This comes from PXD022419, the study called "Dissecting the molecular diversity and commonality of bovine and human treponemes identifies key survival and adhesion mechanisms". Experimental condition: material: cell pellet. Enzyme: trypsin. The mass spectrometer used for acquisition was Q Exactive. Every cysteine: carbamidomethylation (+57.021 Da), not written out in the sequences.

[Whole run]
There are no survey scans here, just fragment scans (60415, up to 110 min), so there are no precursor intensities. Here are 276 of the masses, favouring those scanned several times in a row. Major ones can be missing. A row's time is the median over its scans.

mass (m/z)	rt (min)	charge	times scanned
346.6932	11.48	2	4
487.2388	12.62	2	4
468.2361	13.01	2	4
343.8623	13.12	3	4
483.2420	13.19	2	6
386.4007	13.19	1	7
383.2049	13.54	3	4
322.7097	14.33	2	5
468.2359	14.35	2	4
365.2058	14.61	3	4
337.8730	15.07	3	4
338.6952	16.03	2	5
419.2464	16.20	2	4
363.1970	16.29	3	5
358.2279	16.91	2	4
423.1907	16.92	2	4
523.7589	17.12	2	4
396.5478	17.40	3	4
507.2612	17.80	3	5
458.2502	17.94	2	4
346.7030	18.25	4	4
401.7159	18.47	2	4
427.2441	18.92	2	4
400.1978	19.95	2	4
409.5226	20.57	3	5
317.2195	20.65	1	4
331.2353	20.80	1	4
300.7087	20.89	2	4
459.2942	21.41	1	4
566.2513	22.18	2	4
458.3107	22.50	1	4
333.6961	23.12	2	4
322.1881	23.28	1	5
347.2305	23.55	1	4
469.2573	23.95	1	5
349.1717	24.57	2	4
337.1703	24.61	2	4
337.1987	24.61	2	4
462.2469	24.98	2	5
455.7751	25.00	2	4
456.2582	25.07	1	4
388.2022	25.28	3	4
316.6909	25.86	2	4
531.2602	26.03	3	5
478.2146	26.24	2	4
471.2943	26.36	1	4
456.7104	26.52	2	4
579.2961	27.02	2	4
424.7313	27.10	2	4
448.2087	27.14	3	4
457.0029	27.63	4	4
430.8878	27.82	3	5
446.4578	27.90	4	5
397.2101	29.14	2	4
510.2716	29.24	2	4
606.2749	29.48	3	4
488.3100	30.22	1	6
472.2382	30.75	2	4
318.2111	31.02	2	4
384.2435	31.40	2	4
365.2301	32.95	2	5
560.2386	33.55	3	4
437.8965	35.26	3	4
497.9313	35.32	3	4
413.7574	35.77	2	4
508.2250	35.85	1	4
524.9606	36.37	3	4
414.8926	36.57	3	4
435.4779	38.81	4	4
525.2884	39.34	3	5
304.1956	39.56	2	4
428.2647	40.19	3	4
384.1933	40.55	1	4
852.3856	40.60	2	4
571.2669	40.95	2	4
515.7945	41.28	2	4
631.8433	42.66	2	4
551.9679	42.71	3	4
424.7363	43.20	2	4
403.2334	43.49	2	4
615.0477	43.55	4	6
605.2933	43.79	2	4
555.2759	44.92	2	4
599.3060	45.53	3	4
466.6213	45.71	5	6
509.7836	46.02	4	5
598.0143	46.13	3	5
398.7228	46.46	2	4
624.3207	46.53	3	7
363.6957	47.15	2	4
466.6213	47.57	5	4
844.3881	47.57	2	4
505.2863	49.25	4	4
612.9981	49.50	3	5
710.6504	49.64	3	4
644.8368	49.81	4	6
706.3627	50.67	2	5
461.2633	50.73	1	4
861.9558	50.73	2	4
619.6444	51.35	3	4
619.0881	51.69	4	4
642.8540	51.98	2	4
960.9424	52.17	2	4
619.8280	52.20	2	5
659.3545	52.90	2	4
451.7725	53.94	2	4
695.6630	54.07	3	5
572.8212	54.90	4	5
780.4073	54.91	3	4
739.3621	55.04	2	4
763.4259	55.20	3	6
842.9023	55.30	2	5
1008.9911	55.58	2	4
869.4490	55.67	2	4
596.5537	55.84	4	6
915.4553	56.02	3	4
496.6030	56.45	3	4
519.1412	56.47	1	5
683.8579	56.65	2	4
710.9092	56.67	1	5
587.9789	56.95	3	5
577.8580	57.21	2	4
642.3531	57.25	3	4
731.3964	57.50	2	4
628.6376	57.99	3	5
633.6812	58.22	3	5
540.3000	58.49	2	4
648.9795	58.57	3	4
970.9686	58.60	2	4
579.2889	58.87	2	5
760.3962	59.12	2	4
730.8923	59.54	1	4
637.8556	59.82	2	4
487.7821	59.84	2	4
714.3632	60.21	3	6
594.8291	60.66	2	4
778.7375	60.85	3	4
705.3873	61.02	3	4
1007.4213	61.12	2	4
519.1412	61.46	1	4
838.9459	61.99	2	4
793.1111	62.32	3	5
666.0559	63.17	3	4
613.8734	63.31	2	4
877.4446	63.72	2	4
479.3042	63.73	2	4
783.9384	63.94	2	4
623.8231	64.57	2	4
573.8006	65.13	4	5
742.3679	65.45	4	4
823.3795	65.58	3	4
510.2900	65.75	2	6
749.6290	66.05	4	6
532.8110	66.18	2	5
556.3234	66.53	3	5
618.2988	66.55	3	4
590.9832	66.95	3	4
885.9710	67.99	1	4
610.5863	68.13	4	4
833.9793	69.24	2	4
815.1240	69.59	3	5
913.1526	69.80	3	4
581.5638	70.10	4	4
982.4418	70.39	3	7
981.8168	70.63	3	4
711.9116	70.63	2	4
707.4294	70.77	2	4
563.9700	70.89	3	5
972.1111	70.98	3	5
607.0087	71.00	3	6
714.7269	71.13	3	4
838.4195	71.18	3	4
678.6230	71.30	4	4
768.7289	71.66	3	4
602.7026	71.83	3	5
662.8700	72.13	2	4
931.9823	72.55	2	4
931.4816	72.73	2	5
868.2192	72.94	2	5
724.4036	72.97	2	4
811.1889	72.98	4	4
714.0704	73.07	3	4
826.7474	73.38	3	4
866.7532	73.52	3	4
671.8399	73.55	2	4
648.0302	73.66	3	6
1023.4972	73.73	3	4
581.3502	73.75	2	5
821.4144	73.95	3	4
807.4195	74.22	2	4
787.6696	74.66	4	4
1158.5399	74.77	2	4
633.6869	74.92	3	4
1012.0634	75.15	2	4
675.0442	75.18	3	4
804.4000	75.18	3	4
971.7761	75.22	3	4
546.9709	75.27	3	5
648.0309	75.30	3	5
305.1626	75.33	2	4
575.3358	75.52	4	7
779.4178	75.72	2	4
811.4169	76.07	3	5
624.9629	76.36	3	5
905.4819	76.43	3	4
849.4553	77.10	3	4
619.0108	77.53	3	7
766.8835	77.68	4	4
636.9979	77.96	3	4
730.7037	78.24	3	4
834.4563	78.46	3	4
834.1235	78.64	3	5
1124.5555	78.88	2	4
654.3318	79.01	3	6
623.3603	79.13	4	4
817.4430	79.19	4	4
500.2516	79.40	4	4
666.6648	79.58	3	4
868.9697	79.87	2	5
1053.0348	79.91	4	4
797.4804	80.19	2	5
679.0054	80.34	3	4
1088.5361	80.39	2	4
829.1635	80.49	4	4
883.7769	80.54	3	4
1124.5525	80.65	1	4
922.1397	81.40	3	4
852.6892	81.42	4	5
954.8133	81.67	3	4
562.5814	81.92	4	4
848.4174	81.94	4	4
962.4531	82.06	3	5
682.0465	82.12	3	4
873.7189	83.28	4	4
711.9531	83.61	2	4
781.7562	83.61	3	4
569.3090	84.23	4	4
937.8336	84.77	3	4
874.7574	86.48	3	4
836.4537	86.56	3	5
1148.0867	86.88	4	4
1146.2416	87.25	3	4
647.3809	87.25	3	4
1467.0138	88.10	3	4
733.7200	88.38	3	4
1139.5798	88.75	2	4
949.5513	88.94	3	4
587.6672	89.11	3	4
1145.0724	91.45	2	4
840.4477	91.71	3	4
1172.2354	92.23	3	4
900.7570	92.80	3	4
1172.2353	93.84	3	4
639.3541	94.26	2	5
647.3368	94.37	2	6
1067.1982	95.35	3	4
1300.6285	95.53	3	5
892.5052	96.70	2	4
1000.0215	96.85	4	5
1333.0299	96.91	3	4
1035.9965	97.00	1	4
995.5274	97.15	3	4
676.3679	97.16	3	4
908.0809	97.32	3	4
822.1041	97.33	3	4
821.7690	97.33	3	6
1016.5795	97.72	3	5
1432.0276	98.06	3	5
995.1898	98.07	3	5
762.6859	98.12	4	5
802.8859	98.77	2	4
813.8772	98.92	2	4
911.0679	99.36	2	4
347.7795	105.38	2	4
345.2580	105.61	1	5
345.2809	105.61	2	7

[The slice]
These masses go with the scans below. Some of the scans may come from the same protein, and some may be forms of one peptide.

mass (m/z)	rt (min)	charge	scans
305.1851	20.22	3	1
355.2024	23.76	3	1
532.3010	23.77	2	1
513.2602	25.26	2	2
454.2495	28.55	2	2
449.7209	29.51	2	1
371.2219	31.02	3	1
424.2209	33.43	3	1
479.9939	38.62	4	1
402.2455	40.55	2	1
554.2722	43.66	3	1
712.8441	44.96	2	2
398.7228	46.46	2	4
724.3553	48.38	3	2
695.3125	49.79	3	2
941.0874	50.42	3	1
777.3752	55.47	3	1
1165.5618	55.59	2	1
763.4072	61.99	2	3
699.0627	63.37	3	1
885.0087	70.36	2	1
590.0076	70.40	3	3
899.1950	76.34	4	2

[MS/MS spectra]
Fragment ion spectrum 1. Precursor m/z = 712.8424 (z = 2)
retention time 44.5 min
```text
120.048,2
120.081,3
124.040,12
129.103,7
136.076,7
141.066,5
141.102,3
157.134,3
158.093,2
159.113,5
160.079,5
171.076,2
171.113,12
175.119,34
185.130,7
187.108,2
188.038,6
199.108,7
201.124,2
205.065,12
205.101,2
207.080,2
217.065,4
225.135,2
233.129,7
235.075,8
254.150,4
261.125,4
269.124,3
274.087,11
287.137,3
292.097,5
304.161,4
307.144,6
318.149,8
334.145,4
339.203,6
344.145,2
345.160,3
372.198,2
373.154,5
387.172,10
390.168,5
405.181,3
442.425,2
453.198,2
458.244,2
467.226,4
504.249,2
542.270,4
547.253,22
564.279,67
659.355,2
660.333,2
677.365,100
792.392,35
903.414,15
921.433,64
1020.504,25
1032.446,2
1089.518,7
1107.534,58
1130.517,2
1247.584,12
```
Interpreted peaks: [(677.365, "y5"), (564.279, "y4"), (921.433, "y7"), (1107.534, "y9"), (792.392, "y6"), (175.119, "y1"), (1020.504, "y8"), (547.253, "y4-NH3"), (903.414, "y7-H2O"), (171.113, "b2"), (205.065, "int(GM(ox))"), (274.087, "int(GM(ox)S-H2O)"), (387.172, "b4-H2O"), (318.149, "b3"), (235.075, "int(M(ox)S)"), (136.076, "Y immonium"), (233.129, "int(PY-CO)"), (1089.518, "y9-H2O"), (390.168, "int(PYE)"), (292.097, "int(GM(ox)S)"), (159.113, "int(SV-CO)"), (254.150, "b3-CH4SO"), (334.145, "int(M(ox)SV)"), (467.226, "y3"), (217.065, "int(M(ox)S-H2O)"), (304.161, "y2"), (261.125, "int(PY)"), (405.181, "b4"), (287.137, "y2-NH3"), (660.333, "y5-NH3"), (504.249, "b5"), (187.108, "int(SV)"), (659.355, "y5-H2O"), (344.145, "int(VED)"), (207.080, "int(M(ox)S-CO)"), (158.093, "y1-NH3")]
Rank 1: LGM(ox)SVEDLPYER
Assignment confidence: 0.99

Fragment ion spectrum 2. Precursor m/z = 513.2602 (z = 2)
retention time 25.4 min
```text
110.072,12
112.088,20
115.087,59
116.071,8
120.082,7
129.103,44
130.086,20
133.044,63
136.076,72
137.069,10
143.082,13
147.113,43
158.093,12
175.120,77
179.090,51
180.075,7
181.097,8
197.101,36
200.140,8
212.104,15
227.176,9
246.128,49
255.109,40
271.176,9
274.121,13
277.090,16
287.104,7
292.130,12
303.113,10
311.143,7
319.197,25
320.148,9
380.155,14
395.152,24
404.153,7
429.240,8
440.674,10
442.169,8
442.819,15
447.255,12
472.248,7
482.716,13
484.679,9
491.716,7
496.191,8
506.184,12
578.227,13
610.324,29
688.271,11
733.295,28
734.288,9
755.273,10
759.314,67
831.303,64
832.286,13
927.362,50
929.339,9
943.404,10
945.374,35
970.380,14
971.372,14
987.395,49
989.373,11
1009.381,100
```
Interpreted peaks: [(136.076, "Y immonium"), (133.044, "C(cam) immonium"), (115.087, "a2"), (129.103, "y1-H2O"), (147.113, "y1"), (610.324, "y5"), (319.197, "y3"), (130.086, "y1-NH3"), (143.082, "b2"), (447.255, "y4"), (303.113, "b3"), (429.240, "y4-H2O"), (200.140, "y2-H2O")]
Rank 1: AACLYQTAK
Assignment confidence: 0.99

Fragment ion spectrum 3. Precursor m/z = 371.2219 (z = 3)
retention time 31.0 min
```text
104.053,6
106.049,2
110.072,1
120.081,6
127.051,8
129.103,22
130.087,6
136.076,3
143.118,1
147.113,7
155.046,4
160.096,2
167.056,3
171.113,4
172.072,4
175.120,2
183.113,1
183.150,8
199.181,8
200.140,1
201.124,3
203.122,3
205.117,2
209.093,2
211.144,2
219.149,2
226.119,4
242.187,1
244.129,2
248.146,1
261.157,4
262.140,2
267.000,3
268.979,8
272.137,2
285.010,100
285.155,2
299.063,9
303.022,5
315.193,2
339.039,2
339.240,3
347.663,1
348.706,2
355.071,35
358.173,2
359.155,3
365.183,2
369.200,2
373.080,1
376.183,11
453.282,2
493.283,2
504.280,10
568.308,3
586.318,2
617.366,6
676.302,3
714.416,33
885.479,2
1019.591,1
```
Interpreted peaks: [(714.416, "y6"), (129.103, "y1-H2O"), (376.183, "y3"), (504.280, "y4"), (199.181, "a2"), (147.113, "y1"), (130.087, "y1-NH3"), (617.366, "y5"), (568.308, "int(PLKND)"), (359.155, "y3-NH3"), (339.240, "int(PLK)"), (358.173, "y3-H2O"), (285.155, "int(LGN)"), (244.129, "y2-H2O"), (262.140, "y2"), (453.282, "int(NPLK)"), (885.479, "y8"), (348.706, "y6-H2O++")]
Rank 1: LLGNPLKNDK
Assignment confidence: 0.99

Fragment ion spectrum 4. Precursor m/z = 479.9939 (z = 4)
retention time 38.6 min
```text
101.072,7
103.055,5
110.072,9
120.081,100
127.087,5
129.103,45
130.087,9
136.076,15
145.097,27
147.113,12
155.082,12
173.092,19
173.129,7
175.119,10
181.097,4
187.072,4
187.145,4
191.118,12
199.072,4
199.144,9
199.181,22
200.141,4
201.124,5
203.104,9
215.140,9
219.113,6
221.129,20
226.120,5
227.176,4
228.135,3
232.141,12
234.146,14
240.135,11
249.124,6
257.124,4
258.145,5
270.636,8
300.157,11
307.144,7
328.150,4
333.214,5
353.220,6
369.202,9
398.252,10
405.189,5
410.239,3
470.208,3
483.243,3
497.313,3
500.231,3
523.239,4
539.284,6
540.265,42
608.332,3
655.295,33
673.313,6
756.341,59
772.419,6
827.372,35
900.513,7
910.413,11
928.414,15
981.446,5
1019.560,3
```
Interpreted peaks: [(120.081, "F immonium"), (756.341, "y7"), (540.265, "y5"), (827.372, "y8"), (655.295, "y6"), (145.097, "int(AT-CO)"), (221.129, "int(TF-CO)"), (173.092, "int(AT)"), (232.141, "y2"), (191.118, "int(FA-CO)"), (155.082, "int(AT-H2O)"), (910.413, "y9-H2O"), (300.157, "int(LGE)"), (240.135, "b2-H2O"), (175.119, "y1"), (215.140, "int(IT)"), (369.202, "y3"), (110.072, "H immonium"), (270.636, "y5++"), (353.220, "b3-H2O"), (249.124, "int(TF)"), (539.284, "b5-H2O"), (219.113, "int(FA)"), (258.145, "b2"), (981.446, "y10-H2O"), (405.189, "y8-H2O++"), (523.239, "y5-NH3"), (328.150, "y6++"), (187.145, "int(IT-CO)"), (187.072, "int(GE)"), (483.243, "y4"), (410.239, "b4-H2O"), (500.231, "y10++")]
Rank 1: EKLGEITFATATDGNHGR
Assignment confidence: 0.99

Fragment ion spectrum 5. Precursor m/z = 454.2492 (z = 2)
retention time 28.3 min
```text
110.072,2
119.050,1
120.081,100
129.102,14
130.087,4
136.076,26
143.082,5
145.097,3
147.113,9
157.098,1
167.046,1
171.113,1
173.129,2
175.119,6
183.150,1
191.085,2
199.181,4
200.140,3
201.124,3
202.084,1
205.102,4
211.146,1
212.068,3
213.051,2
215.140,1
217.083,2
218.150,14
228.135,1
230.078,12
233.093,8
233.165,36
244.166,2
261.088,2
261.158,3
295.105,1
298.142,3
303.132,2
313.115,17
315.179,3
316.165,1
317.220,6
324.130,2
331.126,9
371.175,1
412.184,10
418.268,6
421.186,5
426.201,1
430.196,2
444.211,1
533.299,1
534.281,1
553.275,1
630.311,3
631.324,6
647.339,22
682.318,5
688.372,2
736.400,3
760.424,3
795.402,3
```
Interpreted peaks: [(120.081, "F immonium"), (233.165, "a2"), (647.339, "y6"), (313.115, "int(NDT-H2O)"), (218.150, "y2"), (129.102, "y1-H2O"), (230.078, "int(ND)"), (147.113, "y1"), (331.126, "int(NDT)"), (317.220, "y3"), (418.268, "y4"), (130.087, "y1-NH3"), (760.424, "y7"), (200.140, "y2-H2O"), (630.311, "y6-NH3"), (201.124, "y2-NH3"), (261.158, "b2"), (430.196, "int(NDTV)"), (217.083, "int(DT)"), (533.299, "y5"), (228.135, "int(IN)"), (202.084, "int(ND-CO)"), (171.113, "int(VA)"), (444.211, "int(INDT)")]
Rank 1: FINDTVAK
Assignment confidence: 0.99

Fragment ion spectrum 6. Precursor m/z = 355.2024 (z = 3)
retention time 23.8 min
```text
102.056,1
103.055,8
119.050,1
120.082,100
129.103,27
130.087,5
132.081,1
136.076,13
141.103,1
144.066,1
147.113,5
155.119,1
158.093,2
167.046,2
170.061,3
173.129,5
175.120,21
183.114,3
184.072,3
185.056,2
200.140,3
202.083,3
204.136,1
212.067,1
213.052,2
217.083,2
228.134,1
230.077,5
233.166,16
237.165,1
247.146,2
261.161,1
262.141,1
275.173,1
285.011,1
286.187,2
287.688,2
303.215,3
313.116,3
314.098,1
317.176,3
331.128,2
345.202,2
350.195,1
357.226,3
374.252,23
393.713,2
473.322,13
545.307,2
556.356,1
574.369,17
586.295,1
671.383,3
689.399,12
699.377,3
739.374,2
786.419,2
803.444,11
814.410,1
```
Against scan 5, the neutral mass is about 156.10 Da heavier. The peaks in common include scan 5's b2. Shifted by that mass: scan 5's y1 to 303.215 (y2 here), y2 to 374.252 (y3 here), y3 to 473.322 (y4 here), y4 to 574.369 (y5 here), y5 to 689.399 (y6 here).
Interpreted peaks: [(120.082, "F immonium"), (374.252, "y3"), (175.120, "y1"), (574.369, "y5"), (233.166, "a2"), (473.322, "y4"), (689.399, "y6"), (803.444, "y7"), (230.077, "int(ND)"), (200.140, "int(AK)"), (303.215, "y2"), (202.083, "int(ND-CO)"), (671.383, "y6-H2O"), (313.116, "int(NDT-H2O)"), (357.226, "y3-NH3"), (786.419, "y7-NH3"), (158.093, "y1-NH3"), (286.187, "y2-NH3"), (345.202, "y6++"), (393.713, "y7-NH3++"), (217.083, "int(DT)"), (331.128, "int(NDT)"), (287.688, "y5++"), (261.161, "b2"), (556.356, "y5-H2O"), (228.134, "int(IN)"), (237.165, "y4++")]
Rank 1: FINDTVAKR
Assignment confidence: 0.99

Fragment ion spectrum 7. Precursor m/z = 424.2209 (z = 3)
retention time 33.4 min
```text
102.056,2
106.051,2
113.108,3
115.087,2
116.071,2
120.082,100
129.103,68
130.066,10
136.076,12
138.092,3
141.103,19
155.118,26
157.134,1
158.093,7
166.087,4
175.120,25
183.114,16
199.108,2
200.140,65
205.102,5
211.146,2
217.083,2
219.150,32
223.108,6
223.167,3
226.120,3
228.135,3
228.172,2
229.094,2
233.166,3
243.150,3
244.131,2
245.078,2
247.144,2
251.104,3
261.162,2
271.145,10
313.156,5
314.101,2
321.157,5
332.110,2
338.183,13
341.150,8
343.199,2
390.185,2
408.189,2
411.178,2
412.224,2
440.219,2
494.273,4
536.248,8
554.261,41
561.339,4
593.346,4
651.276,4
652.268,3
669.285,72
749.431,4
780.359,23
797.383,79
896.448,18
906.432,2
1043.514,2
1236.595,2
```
Interpreted peaks: [(120.082, "F immonium"), (797.383, "y6"), (669.285, "y5"), (200.140, "a2"), (554.261, "y4"), (219.150, "int(FV-CO)"), (175.120, "y1"), (780.359, "y6-NH3"), (896.448, "y7"), (338.183, "y2"), (136.076, "Y immonium"), (536.248, "y4-H2O"), (158.093, "y1-NH3"), (223.108, "int(SY-CO)"), (321.157, "y2-NH3"), (651.276, "y5-H2O"), (228.135, "b2"), (233.166, "int(IF-CO)"), (251.104, "int(SY)"), (408.189, "y3-NH3"), (228.172, "int(VK)"), (102.056, "E immonium"), (261.162, "int(IF)"), (1043.514, "y8"), (390.185, "y6-H2O++"), (440.219, "y7-NH3++"), (332.110, "int(DES)"), (244.131, "int(KD)"), (245.078, "int(DE)"), (247.144, "int(FV)"), (217.083, "int(ES)"), (314.101, "int(DES-H2O)"), (343.199, "int(VKD)")]
Rank 1: NIFVKDESYR
Assignment confidence: 0.99

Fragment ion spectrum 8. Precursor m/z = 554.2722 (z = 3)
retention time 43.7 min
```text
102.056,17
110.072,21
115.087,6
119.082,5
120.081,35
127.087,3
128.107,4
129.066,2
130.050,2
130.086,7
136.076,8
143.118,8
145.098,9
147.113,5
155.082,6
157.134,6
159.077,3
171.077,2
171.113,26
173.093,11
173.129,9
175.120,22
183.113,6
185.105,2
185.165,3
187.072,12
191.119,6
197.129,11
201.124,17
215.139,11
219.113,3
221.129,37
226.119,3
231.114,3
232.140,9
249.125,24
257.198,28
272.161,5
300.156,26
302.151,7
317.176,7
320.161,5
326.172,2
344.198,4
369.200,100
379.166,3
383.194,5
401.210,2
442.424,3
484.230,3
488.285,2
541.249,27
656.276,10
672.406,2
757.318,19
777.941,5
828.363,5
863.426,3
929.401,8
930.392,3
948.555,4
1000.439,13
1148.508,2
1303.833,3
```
Relative to scan 4, the neutral mass is about 256.15 Da lighter. Shared peaks include that scan's y1, y2 and y3.
Interpreted peaks: [(369.200, "y3"), (221.129, "int(TF-CO)"), (120.081, "F immonium"), (541.249, "y5"), (171.113, "b2"), (300.156, "b3"), (249.125, "int(TF)"), (175.120, "y1"), (110.072, "H immonium"), (757.318, "y7"), (102.056, "E immonium"), (1000.439, "y10"), (187.072, "int(GE)"), (215.139, "int(IT)"), (197.129, "int(IT-H2O)"), (173.093, "int(AT)"), (656.276, "y6"), (232.140, "y2"), (145.098, "int(AT-CO)"), (929.401, "y9"), (143.118, "a2"), (302.151, "int(TFA-H2O)"), (191.119, "int(FA-CO)"), (155.082, "int(AT-H2O)"), (828.363, "y8"), (320.161, "int(TFA)"), (272.161, "a3"), (484.230, "y4"), (379.166, "y7++"), (159.077, "int(GE-CO)"), (219.113, "int(FA)"), (231.114, "int(TF-H2O)"), (185.105, "y3++")]
Rank 1: LGEITFATATDGN(deam)HGR
Assignment confidence: 0.98

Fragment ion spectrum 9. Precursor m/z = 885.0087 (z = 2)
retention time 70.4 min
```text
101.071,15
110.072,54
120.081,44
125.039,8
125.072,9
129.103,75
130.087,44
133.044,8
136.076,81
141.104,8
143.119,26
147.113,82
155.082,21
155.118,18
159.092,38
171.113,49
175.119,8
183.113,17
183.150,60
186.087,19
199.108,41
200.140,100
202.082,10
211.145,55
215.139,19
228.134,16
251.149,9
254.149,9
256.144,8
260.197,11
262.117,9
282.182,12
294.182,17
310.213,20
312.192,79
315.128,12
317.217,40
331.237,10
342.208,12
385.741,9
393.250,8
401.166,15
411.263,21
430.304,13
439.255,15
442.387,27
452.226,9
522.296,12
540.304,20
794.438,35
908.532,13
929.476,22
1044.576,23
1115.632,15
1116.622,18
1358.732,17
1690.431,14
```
Interpreted peaks: [(147.113, "y1"), (136.076, "Y immonium"), (312.192, "b3"), (129.103, "y1-H2O"), (183.150, "int(PL-CO)"), (211.145, "int(PL)"), (110.072, "H immonium"), (171.113, "a2"), (130.087, "y1-NH3"), (199.108, "b2"), (317.217, "y3"), (794.438, "y7"), (1044.576, "y9"), (411.263, "b4"), (310.213, "int(PLV)"), (540.304, "b5"), (294.182, "b3-H2O"), (1115.632, "y10"), (439.255, "int(PLVE)"), (430.304, "y4"), (522.296, "b5-H2O"), (260.197, "y2"), (202.082, "int(SN)"), (251.149, "int(HL)"), (452.226, "int(HLSN)"), (393.250, "b4-H2O")]
Rank 1: TPLVELAHLSNYLGIK at M+1
Assignment confidence: 0.99

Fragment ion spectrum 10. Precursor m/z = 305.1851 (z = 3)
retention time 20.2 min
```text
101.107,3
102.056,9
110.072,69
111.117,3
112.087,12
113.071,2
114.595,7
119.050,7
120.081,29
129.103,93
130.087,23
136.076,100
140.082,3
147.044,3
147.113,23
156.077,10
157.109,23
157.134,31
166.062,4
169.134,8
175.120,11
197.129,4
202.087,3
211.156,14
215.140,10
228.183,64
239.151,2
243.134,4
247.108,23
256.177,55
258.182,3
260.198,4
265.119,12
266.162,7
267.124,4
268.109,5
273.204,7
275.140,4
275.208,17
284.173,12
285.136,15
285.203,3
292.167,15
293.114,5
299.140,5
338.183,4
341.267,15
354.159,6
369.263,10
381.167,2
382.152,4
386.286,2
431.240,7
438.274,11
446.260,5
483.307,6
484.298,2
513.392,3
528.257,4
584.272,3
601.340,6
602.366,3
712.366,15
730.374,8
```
Interpreted peaks: [(129.103, "y1-H2O"), (110.072, "H immonium"), (228.183, "a2"), (256.177, "b2"), (120.081, "F immonium"), (147.113, "y1"), (130.087, "y1-NH3"), (341.267, "a3"), (112.087, "R-NH3 immonium"), (284.173, "y2"), (369.263, "b3"), (266.162, "y2-H2O"), (431.240, "y3"), (483.307, "b4"), (528.257, "y4-NH3"), (101.107, "K immonium"), (239.151, "b2-NH3")]
Rank 1: RVINFHK
Assignment confidence: 0.99

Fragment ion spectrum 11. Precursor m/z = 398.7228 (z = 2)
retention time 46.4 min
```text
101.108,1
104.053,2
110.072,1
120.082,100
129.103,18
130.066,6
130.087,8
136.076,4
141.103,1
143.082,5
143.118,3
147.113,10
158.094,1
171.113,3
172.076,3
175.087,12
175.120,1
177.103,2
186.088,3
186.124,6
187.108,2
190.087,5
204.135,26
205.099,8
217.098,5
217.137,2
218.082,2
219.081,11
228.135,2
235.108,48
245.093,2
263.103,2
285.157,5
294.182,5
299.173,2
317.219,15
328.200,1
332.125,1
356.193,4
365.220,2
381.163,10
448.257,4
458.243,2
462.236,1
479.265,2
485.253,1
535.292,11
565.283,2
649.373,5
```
Interpreted peaks: [(120.082, "F immonium"), (129.103, "y1-H2O"), (147.113, "y1"), (130.087, "y1-NH3"), (205.099, "b2"), (294.182, "y2"), (285.157, "int(GLN)"), (649.373, "y6"), (356.193, "int(GLNA)"), (177.103, "a2"), (479.265, "y4"), (365.220, "y3"), (299.173, "int(LNA)"), (462.236, "y4-NH3"), (485.253, "b5-H2O"), (101.108, "K immonium")]
Rank 1: FGLNAFK
Assignment confidence: 0.99

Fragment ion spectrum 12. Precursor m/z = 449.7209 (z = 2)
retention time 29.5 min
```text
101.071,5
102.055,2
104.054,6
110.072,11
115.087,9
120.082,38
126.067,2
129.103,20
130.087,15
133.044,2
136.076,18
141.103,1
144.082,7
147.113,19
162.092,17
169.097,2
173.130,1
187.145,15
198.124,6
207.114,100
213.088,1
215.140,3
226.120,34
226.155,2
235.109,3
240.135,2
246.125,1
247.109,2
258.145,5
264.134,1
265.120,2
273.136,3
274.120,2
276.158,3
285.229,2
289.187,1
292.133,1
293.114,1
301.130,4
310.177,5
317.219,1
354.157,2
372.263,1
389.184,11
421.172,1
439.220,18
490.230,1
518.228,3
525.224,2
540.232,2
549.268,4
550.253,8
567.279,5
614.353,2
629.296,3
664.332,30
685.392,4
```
Interpreted peaks: [(207.114, "a2"), (120.082, "F immonium"), (226.120, "int(PQ)"), (664.332, "y5"), (129.103, "y1-H2O"), (147.113, "y1"), (136.076, "Y immonium"), (439.220, "y3"), (130.087, "y1-NH3"), (389.184, "int(PQY)"), (550.253, "y4-NH3"), (198.124, "int(PQ-CO)"), (567.279, "y4"), (101.071, "Q immonium"), (258.145, "y2-H2O"), (549.268, "y4-H2O"), (276.158, "y2"), (518.228, "int(PQYE)"), (235.109, "b2"), (265.120, "int(YE-CO)"), (102.055, "E immonium"), (293.114, "int(YE)"), (292.133, "int(QY)"), (264.134, "int(QY-CO)"), (421.172, "int(QYE)")]
Rank 1: SFPQYEK
Assignment confidence: 0.90

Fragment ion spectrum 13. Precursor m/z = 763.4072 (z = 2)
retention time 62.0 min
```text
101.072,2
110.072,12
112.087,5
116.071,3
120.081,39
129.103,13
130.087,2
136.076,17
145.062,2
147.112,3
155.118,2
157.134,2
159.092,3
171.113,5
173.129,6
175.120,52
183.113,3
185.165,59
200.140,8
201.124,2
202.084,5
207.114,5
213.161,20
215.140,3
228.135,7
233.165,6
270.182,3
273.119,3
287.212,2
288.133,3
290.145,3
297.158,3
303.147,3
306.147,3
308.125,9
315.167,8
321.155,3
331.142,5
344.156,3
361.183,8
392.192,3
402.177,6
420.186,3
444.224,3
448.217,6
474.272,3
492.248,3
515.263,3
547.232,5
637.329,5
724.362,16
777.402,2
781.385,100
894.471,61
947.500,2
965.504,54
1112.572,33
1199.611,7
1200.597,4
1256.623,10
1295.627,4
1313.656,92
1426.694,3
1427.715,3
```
Interpreted peaks: [(781.385, "y7"), (1313.656, "y13"), (894.471, "y8"), (185.165, "a2"), (965.504, "y9"), (175.120, "y1"), (120.081, "F immonium"), (1112.572, "y10"), (213.161, "b2"), (136.076, "Y immonium"), (724.362, "y6"), (1256.623, "y12"), (308.125, "int(GSY)"), (361.183, "y3"), (315.167, "int(LGGS)"), (228.135, "int(LGG)"), (1199.611, "y11"), (637.329, "y5"), (171.113, "int(LG)"), (202.084, "int(GGS)"), (112.087, "R-NH3 immonium"), (1295.627, "y13-H2O"), (288.133, "int(SFA-H2O)"), (273.119, "y2-NH3"), (306.147, "int(SFA)"), (344.156, "y3-NH3"), (290.145, "y2"), (270.182, "b3"), (474.272, "y4"), (145.062, "int(GS)"), (947.500, "y9-H2O")]
Rank 1: VLGGSFAIGSYIADR
Assignment confidence: 0.99

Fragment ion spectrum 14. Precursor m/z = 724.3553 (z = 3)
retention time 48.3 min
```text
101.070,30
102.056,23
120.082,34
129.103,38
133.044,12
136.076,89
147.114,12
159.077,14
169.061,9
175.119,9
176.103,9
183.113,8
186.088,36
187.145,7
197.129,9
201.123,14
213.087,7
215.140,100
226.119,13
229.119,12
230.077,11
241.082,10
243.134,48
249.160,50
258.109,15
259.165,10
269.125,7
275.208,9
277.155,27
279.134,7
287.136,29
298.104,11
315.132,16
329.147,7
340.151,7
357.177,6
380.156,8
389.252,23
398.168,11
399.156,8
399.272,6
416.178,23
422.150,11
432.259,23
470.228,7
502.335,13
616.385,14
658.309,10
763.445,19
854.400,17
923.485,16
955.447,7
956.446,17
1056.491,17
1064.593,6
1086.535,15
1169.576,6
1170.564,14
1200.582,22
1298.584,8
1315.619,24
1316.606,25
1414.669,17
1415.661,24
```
Interpreted peaks: [(215.140, "a2"), (136.076, "Y immonium"), (243.134, "b2"), (129.103, "y1-H2O"), (186.088, "int(GQ)"), (120.082, "F immonium"), (101.070, "Q immonium"), (287.136, "int(TGQ)"), (1415.661, "y11 13C"), (1315.619, "y10"), (416.178, "int(ETGQ)"), (389.252, "y3"), (102.056, "E immonium"), (1200.582, "y9"), (763.445, "y6"), (956.446, "y16-NH3++"), (1414.669, "y11"), (315.132, "int(GQE)"), (923.485, "y7"), (258.109, "int(QE)"), (1086.535, "y8"), (201.123, "int(EV-CO)"), (616.385, "y5"), (159.077, "int(TG)"), (502.335, "y4"), (229.119, "int(EV)"), (147.114, "y1"), (133.044, "C(cam) immonium"), (230.077, "int(DN)"), (422.150, "int(CFN)"), (658.309, "b6"), (275.208, "y2"), (1298.584, "y10-NH3"), (269.125, "int(TGQ-H2O)"), (329.147, "int(VDN)"), (357.177, "int(QEV)")]
Rank 1: IETGQEVVDNYCFNLNKK
Assignment confidence: 0.99
Another precursor seems to contribute: IYLTTGYSDGLSR, charge 2, m/z 723.37; its peaks: y1 175.119, b2 277.155, y4 432.259, y8 854.400, y9 955.447, y10 1056.491, y11 1169.576

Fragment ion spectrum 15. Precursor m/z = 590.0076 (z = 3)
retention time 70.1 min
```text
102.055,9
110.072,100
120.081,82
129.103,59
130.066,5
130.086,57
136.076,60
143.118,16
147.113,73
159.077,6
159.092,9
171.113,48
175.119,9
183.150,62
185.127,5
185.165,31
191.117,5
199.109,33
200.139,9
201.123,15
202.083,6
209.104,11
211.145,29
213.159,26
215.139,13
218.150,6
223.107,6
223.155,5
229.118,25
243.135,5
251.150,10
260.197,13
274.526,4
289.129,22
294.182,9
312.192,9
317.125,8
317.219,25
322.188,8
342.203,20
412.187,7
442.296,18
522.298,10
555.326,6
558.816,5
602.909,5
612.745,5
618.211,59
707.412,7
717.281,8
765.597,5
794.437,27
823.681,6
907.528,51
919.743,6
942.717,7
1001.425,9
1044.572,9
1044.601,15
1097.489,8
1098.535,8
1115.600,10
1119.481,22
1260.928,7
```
Interpreted peaks: [(110.072, "H immonium"), (147.113, "y1"), (183.150, "int(PL-CO)"), (136.076, "Y immonium"), (129.103, "y1-H2O"), (130.086, "y1-NH3"), (907.528, "y8"), (171.113, "a2"), (199.109, "b2"), (185.165, "int(LV-CO)"), (211.145, "int(PL)"), (794.437, "y7"), (213.159, "int(LV)"), (317.219, "y3"), (229.118, "int(VE)"), (342.203, "int(LVE)"), (201.123, "int(LS)"), (260.197, "y2"), (215.139, "int(EL-CO)"), (209.104, "int(AH)"), (1115.600, "y10"), (251.150, "int(HL)"), (522.298, "b5-H2O"), (312.192, "b3"), (102.055, "E immonium"), (294.182, "b3-H2O"), (1044.572, "y9"), (322.188, "int(LAH)"), (707.412, "y6"), (202.083, "int(SN)"), (223.155, "int(HL-CO)"), (243.135, "int(EL)"), (185.127, "int(LA)")]
Rank 1: TPLVELAHLSNYLGIK
Assignment confidence: 0.99

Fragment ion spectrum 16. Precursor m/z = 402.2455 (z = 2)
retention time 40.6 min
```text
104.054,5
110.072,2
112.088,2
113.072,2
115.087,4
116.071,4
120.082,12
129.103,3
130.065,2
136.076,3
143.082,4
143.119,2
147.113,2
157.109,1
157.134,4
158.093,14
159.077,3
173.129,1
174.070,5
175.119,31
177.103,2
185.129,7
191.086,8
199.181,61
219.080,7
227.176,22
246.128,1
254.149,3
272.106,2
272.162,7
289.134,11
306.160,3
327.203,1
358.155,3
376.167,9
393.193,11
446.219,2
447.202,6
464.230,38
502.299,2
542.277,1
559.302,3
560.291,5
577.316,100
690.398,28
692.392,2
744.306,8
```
Interpreted peaks: [(577.316, "y5"), (199.181, "a2"), (464.230, "y4"), (175.119, "y1"), (690.398, "y6"), (227.176, "b2"), (158.093, "y1-NH3"), (393.193, "y3"), (289.134, "y2-NH3"), (376.167, "y3-NH3"), (191.086, "int(SM-CO)"), (272.162, "int(LAS)"), (219.080, "int(SM)"), (185.129, "int(LA)"), (447.202, "y4-NH3"), (104.054, "M immonium"), (560.291, "y5-NH3"), (157.134, "int(LA-CO)"), (254.149, "int(LAS-H2O)"), (559.302, "y5-H2O"), (306.160, "y2"), (159.077, "int(AS)"), (112.088, "R-NH3 immonium"), (446.219, "y4-H2O"), (157.109, "y1-H2O")]
Rank 1: ILLASMR
Assignment confidence: 0.99

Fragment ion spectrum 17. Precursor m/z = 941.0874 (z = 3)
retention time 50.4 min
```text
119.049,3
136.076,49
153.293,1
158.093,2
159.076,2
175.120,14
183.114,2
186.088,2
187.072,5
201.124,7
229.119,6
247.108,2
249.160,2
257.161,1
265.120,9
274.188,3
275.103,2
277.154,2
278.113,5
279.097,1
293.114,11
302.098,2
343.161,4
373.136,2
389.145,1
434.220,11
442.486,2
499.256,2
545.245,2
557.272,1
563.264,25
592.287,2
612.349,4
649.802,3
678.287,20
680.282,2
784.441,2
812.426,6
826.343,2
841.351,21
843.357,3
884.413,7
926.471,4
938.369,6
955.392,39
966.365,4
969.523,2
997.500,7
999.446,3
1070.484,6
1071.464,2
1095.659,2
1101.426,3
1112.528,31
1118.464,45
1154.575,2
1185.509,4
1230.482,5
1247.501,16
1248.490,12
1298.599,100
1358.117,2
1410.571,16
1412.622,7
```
Interpreted peaks: [(1298.599, "b12"), (136.076, "Y immonium"), (1118.464, "y8"), (955.392, "y7"), (1112.528, "b10"), (563.264, "y4"), (841.351, "y6"), (678.287, "y5"), (1247.501, "y9"), (1410.571, "y10"), (175.120, "y1"), (293.114, "int(YE)"), (434.220, "y3"), (265.120, "int(YE-CO)"), (201.124, "a2"), (997.500, "b9"), (938.369, "y7-NH3"), (812.426, "b7"), (229.119, "b2"), (187.072, "int(AD)"), (278.113, "int(YN)"), (1230.482, "y9-NH3"), (926.471, "b8"), (612.349, "b5"), (343.161, "b3"), (1185.509, "b20-H2O++"), (649.802, "b12++"), (274.188, "y2"), (1101.426, "y8-NH3"), (545.245, "y4-H2O"), (302.098, "int(DAD)"), (249.160, "int(IY-CO)"), (159.076, "int(AD-CO)"), (277.154, "int(IY)"), (186.088, "int(NA)"), (499.256, "b9++"), (592.287, "b11++"), (373.136, "int(ADAD)"), (158.093, "y1-NH3"), (275.103, "int(YE-H2O)"), (279.097, "int(YD)"), (257.161, "y2-NH3")]
Rank 1: LDNIRAENADADIYEYNYDECVR
Assignment confidence: 0.99

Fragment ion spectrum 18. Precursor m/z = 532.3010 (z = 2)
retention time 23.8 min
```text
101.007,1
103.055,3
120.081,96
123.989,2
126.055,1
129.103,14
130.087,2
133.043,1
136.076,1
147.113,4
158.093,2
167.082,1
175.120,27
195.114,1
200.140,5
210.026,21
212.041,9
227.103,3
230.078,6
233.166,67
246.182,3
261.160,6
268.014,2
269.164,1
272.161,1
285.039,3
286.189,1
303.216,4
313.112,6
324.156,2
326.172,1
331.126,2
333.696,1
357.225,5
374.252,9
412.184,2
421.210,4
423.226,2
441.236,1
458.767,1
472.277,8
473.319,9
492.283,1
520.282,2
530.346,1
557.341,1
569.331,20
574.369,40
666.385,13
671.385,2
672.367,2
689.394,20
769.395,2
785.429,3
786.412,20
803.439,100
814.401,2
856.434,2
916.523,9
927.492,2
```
The same neutral mass as scan 6, at another charge and at about the same time. The peaks in common include scan 6's b2, y1, y2, y3, y4, y5, y6 and y7.
Interpreted peaks: [(803.439, "y7"), (120.081, "F immonium"), (233.166, "a2"), (574.369, "y5"), (175.120, "y1"), (786.412, "y7-NH3"), (689.394, "y6"), (374.252, "y3"), (473.319, "y4"), (916.523, "y8"), (261.160, "b2"), (230.078, "int(ND)"), (200.140, "int(AK)"), (357.225, "y3-NH3"), (303.216, "y2"), (785.429, "y7-H2O"), (331.126, "int(NDT)"), (671.385, "y6-H2O"), (672.367, "y6-NH3"), (158.093, "y1-NH3"), (458.767, "y8++"), (557.341, "y5-NH3"), (286.189, "y2-NH3"), (272.161, "int(TVA)")]
Rank 1: FINDTVAKR
Assignment confidence: 0.99

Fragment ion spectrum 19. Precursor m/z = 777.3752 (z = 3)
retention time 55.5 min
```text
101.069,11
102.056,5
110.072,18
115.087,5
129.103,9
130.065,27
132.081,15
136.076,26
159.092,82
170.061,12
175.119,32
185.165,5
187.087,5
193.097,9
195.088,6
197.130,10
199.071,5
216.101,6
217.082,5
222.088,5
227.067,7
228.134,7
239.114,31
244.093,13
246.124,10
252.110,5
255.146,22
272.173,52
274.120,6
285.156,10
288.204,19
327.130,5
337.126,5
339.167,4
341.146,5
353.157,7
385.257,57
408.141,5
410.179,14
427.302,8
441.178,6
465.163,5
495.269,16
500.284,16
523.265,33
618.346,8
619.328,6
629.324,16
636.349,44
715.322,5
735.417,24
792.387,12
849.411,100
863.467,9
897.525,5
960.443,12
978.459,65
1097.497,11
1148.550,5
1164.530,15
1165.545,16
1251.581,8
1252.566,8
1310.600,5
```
Interpreted peaks: [(849.411, "y7"), (159.092, "W immonium"), (978.459, "y8"), (385.257, "y3"), (272.173, "y2"), (636.349, "b6"), (523.265, "b5"), (175.119, "y1"), (239.114, "b2"), (136.076, "Y immonium"), (735.417, "b7"), (255.146, "y2-NH3"), (110.072, "H immonium"), (500.284, "y4"), (629.324, "y5"), (495.269, "a5"), (1164.530, "y9"), (410.179, "b4"), (244.093, "int(QD)"), (792.387, "y6"), (960.443, "y8-H2O"), (246.124, "int(SW-CO)"), (285.156, "int(NGI)"), (863.467, "b8"), (1251.581, "y10"), (353.157, "b3"), (228.134, "int(VQ)"), (274.120, "int(SW)"), (619.328, "b6-NH3"), (199.071, "int(DT-H2O)"), (102.056, "E immonium"), (408.141, "int(YED)"), (217.082, "int(DT)"), (465.163, "int(GYED)"), (252.110, "int(HN)")]
Rank 1: THNGILVQDTSWEGYEDIPR
Assignment confidence: 0.99

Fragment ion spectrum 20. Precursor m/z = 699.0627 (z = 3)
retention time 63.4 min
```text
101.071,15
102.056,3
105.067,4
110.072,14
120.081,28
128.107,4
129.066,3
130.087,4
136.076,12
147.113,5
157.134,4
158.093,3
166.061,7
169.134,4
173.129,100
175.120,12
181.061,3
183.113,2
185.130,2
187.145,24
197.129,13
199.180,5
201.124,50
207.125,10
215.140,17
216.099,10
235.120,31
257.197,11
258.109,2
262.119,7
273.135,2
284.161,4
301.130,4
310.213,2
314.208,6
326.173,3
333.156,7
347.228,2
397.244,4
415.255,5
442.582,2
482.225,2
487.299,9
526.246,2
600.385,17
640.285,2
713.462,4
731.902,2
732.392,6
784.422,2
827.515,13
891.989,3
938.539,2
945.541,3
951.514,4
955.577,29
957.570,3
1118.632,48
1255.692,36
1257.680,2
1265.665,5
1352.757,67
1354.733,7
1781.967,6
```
Interpreted peaks: [(173.129, "a2"), (1352.757, "y11"), (201.124, "b2"), (1118.632, "y9"), (1255.692, "y10"), (235.120, "int(PH)"), (955.577, "y8"), (187.145, "int(LT-CO)"), (215.140, "int(LT)"), (600.385, "y5"), (101.071, "Q immonium"), (110.072, "H immonium"), (197.129, "int(LT-H2O)"), (827.515, "y7"), (175.120, "y1"), (136.076, "Y immonium"), (207.125, "int(PH-CO)"), (216.099, "int(SQ)"), (487.299, "y4"), (732.392, "y12-NH3++"), (1781.967, "y15"), (314.208, "b3"), (415.255, "b4"), (301.130, "int(HY)"), (713.462, "y6"), (397.244, "b4-H2O"), (157.134, "int(LA-CO)"), (158.093, "y1-NH3"), (784.422, "y13++"), (185.130, "int(LA)"), (273.135, "int(HY-CO)"), (183.113, "b2-H2O"), (640.285, "int(PHYQN)"), (938.539, "y8-NH3")]
Rank 1: SLLTLSQPHYQNILAQIR
Assignment confidence: 0.99

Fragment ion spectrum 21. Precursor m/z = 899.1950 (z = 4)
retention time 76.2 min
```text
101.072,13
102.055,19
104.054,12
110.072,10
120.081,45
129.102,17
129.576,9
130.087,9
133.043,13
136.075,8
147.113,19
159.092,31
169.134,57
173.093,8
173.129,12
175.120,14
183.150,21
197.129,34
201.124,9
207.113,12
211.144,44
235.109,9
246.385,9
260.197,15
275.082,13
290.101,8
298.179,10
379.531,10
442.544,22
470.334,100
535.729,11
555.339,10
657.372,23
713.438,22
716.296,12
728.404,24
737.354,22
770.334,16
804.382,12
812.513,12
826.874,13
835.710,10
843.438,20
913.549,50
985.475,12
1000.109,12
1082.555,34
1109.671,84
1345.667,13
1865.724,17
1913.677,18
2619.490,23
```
Interpreted peaks: [(470.334, "y4"), (1109.671, "y10"), (169.134, "int(PV-CO)"), (913.549, "y8"), (211.144, "int(PI)"), (197.129, "int(PV)"), (159.092, "W immonium"), (737.354, "b7"), (713.438, "y6"), (183.150, "int(PI-CO)"), (147.113, "y1"), (102.055, "E immonium"), (129.102, "y1-H2O"), (770.334, "b15++"), (260.197, "y2"), (275.082, "int(NC)"), (826.874, "b16++"), (133.043, "C(cam) immonium"), (104.054, "M immonium"), (173.129, "int(VT-CO)"), (812.513, "y7"), (110.072, "H immonium"), (555.339, "y10++"), (130.087, "y1-NH3"), (235.109, "b5-H2O++"), (201.124, "int(VT)")]
Rank 1: ADDGKLHPVTGDMDSIMAGLNCGEPVTVGWPILK
Assignment confidence: 0.90

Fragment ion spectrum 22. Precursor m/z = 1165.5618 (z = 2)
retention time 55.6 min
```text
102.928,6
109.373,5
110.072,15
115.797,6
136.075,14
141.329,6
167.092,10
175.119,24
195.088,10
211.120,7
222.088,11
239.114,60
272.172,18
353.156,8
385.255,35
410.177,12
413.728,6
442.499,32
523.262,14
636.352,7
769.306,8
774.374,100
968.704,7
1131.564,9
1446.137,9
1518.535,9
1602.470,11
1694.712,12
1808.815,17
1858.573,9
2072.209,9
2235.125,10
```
The same neutral mass as scan 19, at another charge and at about the same time. The peaks in common include that scan's b2, b3, b4, b5, b6, y1, y2 and y3.
Interpreted peaks: [(774.374, "y6-H2O"), (239.114, "b2"), (385.255, "y3"), (175.119, "y1"), (272.172, "y2"), (110.072, "H immonium"), (523.262, "b5"), (136.075, "Y immonium"), (410.177, "b4"), (353.156, "b3"), (636.352, "b6"), (211.120, "a2")]
Rank 1: THNGILVQDTSWEGYEDIPR
Assignment confidence: 0.90

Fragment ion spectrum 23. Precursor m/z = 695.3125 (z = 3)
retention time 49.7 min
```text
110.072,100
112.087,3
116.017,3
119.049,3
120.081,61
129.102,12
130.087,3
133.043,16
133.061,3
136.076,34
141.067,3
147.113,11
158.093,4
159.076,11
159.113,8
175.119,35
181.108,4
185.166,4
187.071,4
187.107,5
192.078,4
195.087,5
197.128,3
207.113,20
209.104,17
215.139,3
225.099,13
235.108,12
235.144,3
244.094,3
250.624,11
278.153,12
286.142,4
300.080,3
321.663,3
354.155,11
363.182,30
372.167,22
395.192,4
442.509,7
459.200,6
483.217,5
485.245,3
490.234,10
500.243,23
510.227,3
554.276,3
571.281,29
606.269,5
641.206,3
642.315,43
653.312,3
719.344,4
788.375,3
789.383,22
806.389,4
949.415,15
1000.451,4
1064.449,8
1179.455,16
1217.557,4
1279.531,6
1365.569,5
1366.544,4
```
Interpreted peaks: [(110.072, "H immonium"), (120.081, "F immonium"), (642.315, "y6"), (175.119, "y1"), (136.076, "Y immonium"), (363.182, "y3"), (571.281, "y5"), (500.243, "y4"), (789.383, "y7"), (372.167, "b3"), (207.113, "a2"), (209.104, "int(AH)"), (133.043, "C(cam) immonium"), (949.415, "y8"), (225.099, "int(HS)"), (235.108, "b2"), (354.155, "b3-H2O"), (250.624, "y4++"), (159.113, "int(SV-CO)"), (1064.449, "y9"), (459.200, "b4"), (606.269, "b5"), (1365.569, "y12"), (187.107, "int(SV)"), (483.217, "y4-NH3"), (195.087, "int(HG)"), (806.389, "b7"), (181.108, "int(AH-CO)"), (395.192, "y7++"), (286.142, "y5++"), (158.093, "y1-NH3"), (788.375, "b7-H2O"), (112.087, "R-NH3 immonium"), (321.663, "y6++")]
Rank 1: YAHSFLSVDDCFAAHGMR
Assignment confidence: 0.99

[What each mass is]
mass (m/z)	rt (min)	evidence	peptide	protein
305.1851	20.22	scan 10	RVINFHK	ygeX
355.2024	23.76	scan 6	FINDTVAKR	ygeX
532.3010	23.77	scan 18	FINDTVAKR	ygeX
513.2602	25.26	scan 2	AACLYQTAK	ygeX
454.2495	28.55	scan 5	FINDTVAK	ygeX
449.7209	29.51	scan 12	SFPQYEK	ygeX
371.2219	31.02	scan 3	LLGNPLKNDK	ygeX
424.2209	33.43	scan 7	NIFVKDESYR	ygeX
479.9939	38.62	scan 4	EKLGEITFATATDGNHGR	ygeX
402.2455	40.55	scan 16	ILLASMR	ygeX
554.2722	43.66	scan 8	LGEITFATATDGN(deam)HGR	ygeX
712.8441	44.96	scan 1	LGM(ox)SVEDLPYER	ygeX
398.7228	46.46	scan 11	FGLNAFK	ygeX
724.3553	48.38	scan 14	IETGQEVVDNYCFNLNKK	DUF4760 domain-containing protein (A0AAE6M8E1)
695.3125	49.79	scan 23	YAHSFLSVDDCFAAHGMR	ygeX
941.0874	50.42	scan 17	LDNIRAENADADIYEYNYDECVR	ygeX
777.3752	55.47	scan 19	THNGILVQDTSWEGYEDIPR	ygeX
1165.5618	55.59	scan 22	THNGILVQDTSWEGYEDIPR	ygeX
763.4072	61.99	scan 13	VLGGSFAIGSYIADR	ygeX
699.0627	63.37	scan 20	SLLTLSQPHYQNILAQIR	DUF4760 domain-containing protein (A0AAE6M8E1)
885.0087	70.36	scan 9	TPLVELAHLSNYLGIK at M+1	ygeX
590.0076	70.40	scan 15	TPLVELAHLSNYLGIK	ygeX
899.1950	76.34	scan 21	ADDGKLHPVTGDMDSIMAGLNCGEPVTVGWPILK	ygeX

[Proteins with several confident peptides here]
- Scans 1, 2, 3, 4, 5, 6, 7, 8, 9, 10, 11, 12, 13, 15, 16, 17, 18, 19, 21, 22 and 23: 18 peptides of Diaminopropionate ammonia-lyase (ygeX, A0A0B7GRS5, Treponema phagedenis). These scans cover residues 4-10, 20-101, 109-126, 152-174, 182-201, 264-306 and 308-335 of its 400 residues.
- Scans 14 and 20: 2 peptides of DUF4760 domain-containing protein (FUT82_05135, A0AAE6M8E1, Treponema phagedenis). These scans cover residues 144-179 of its 195 residues.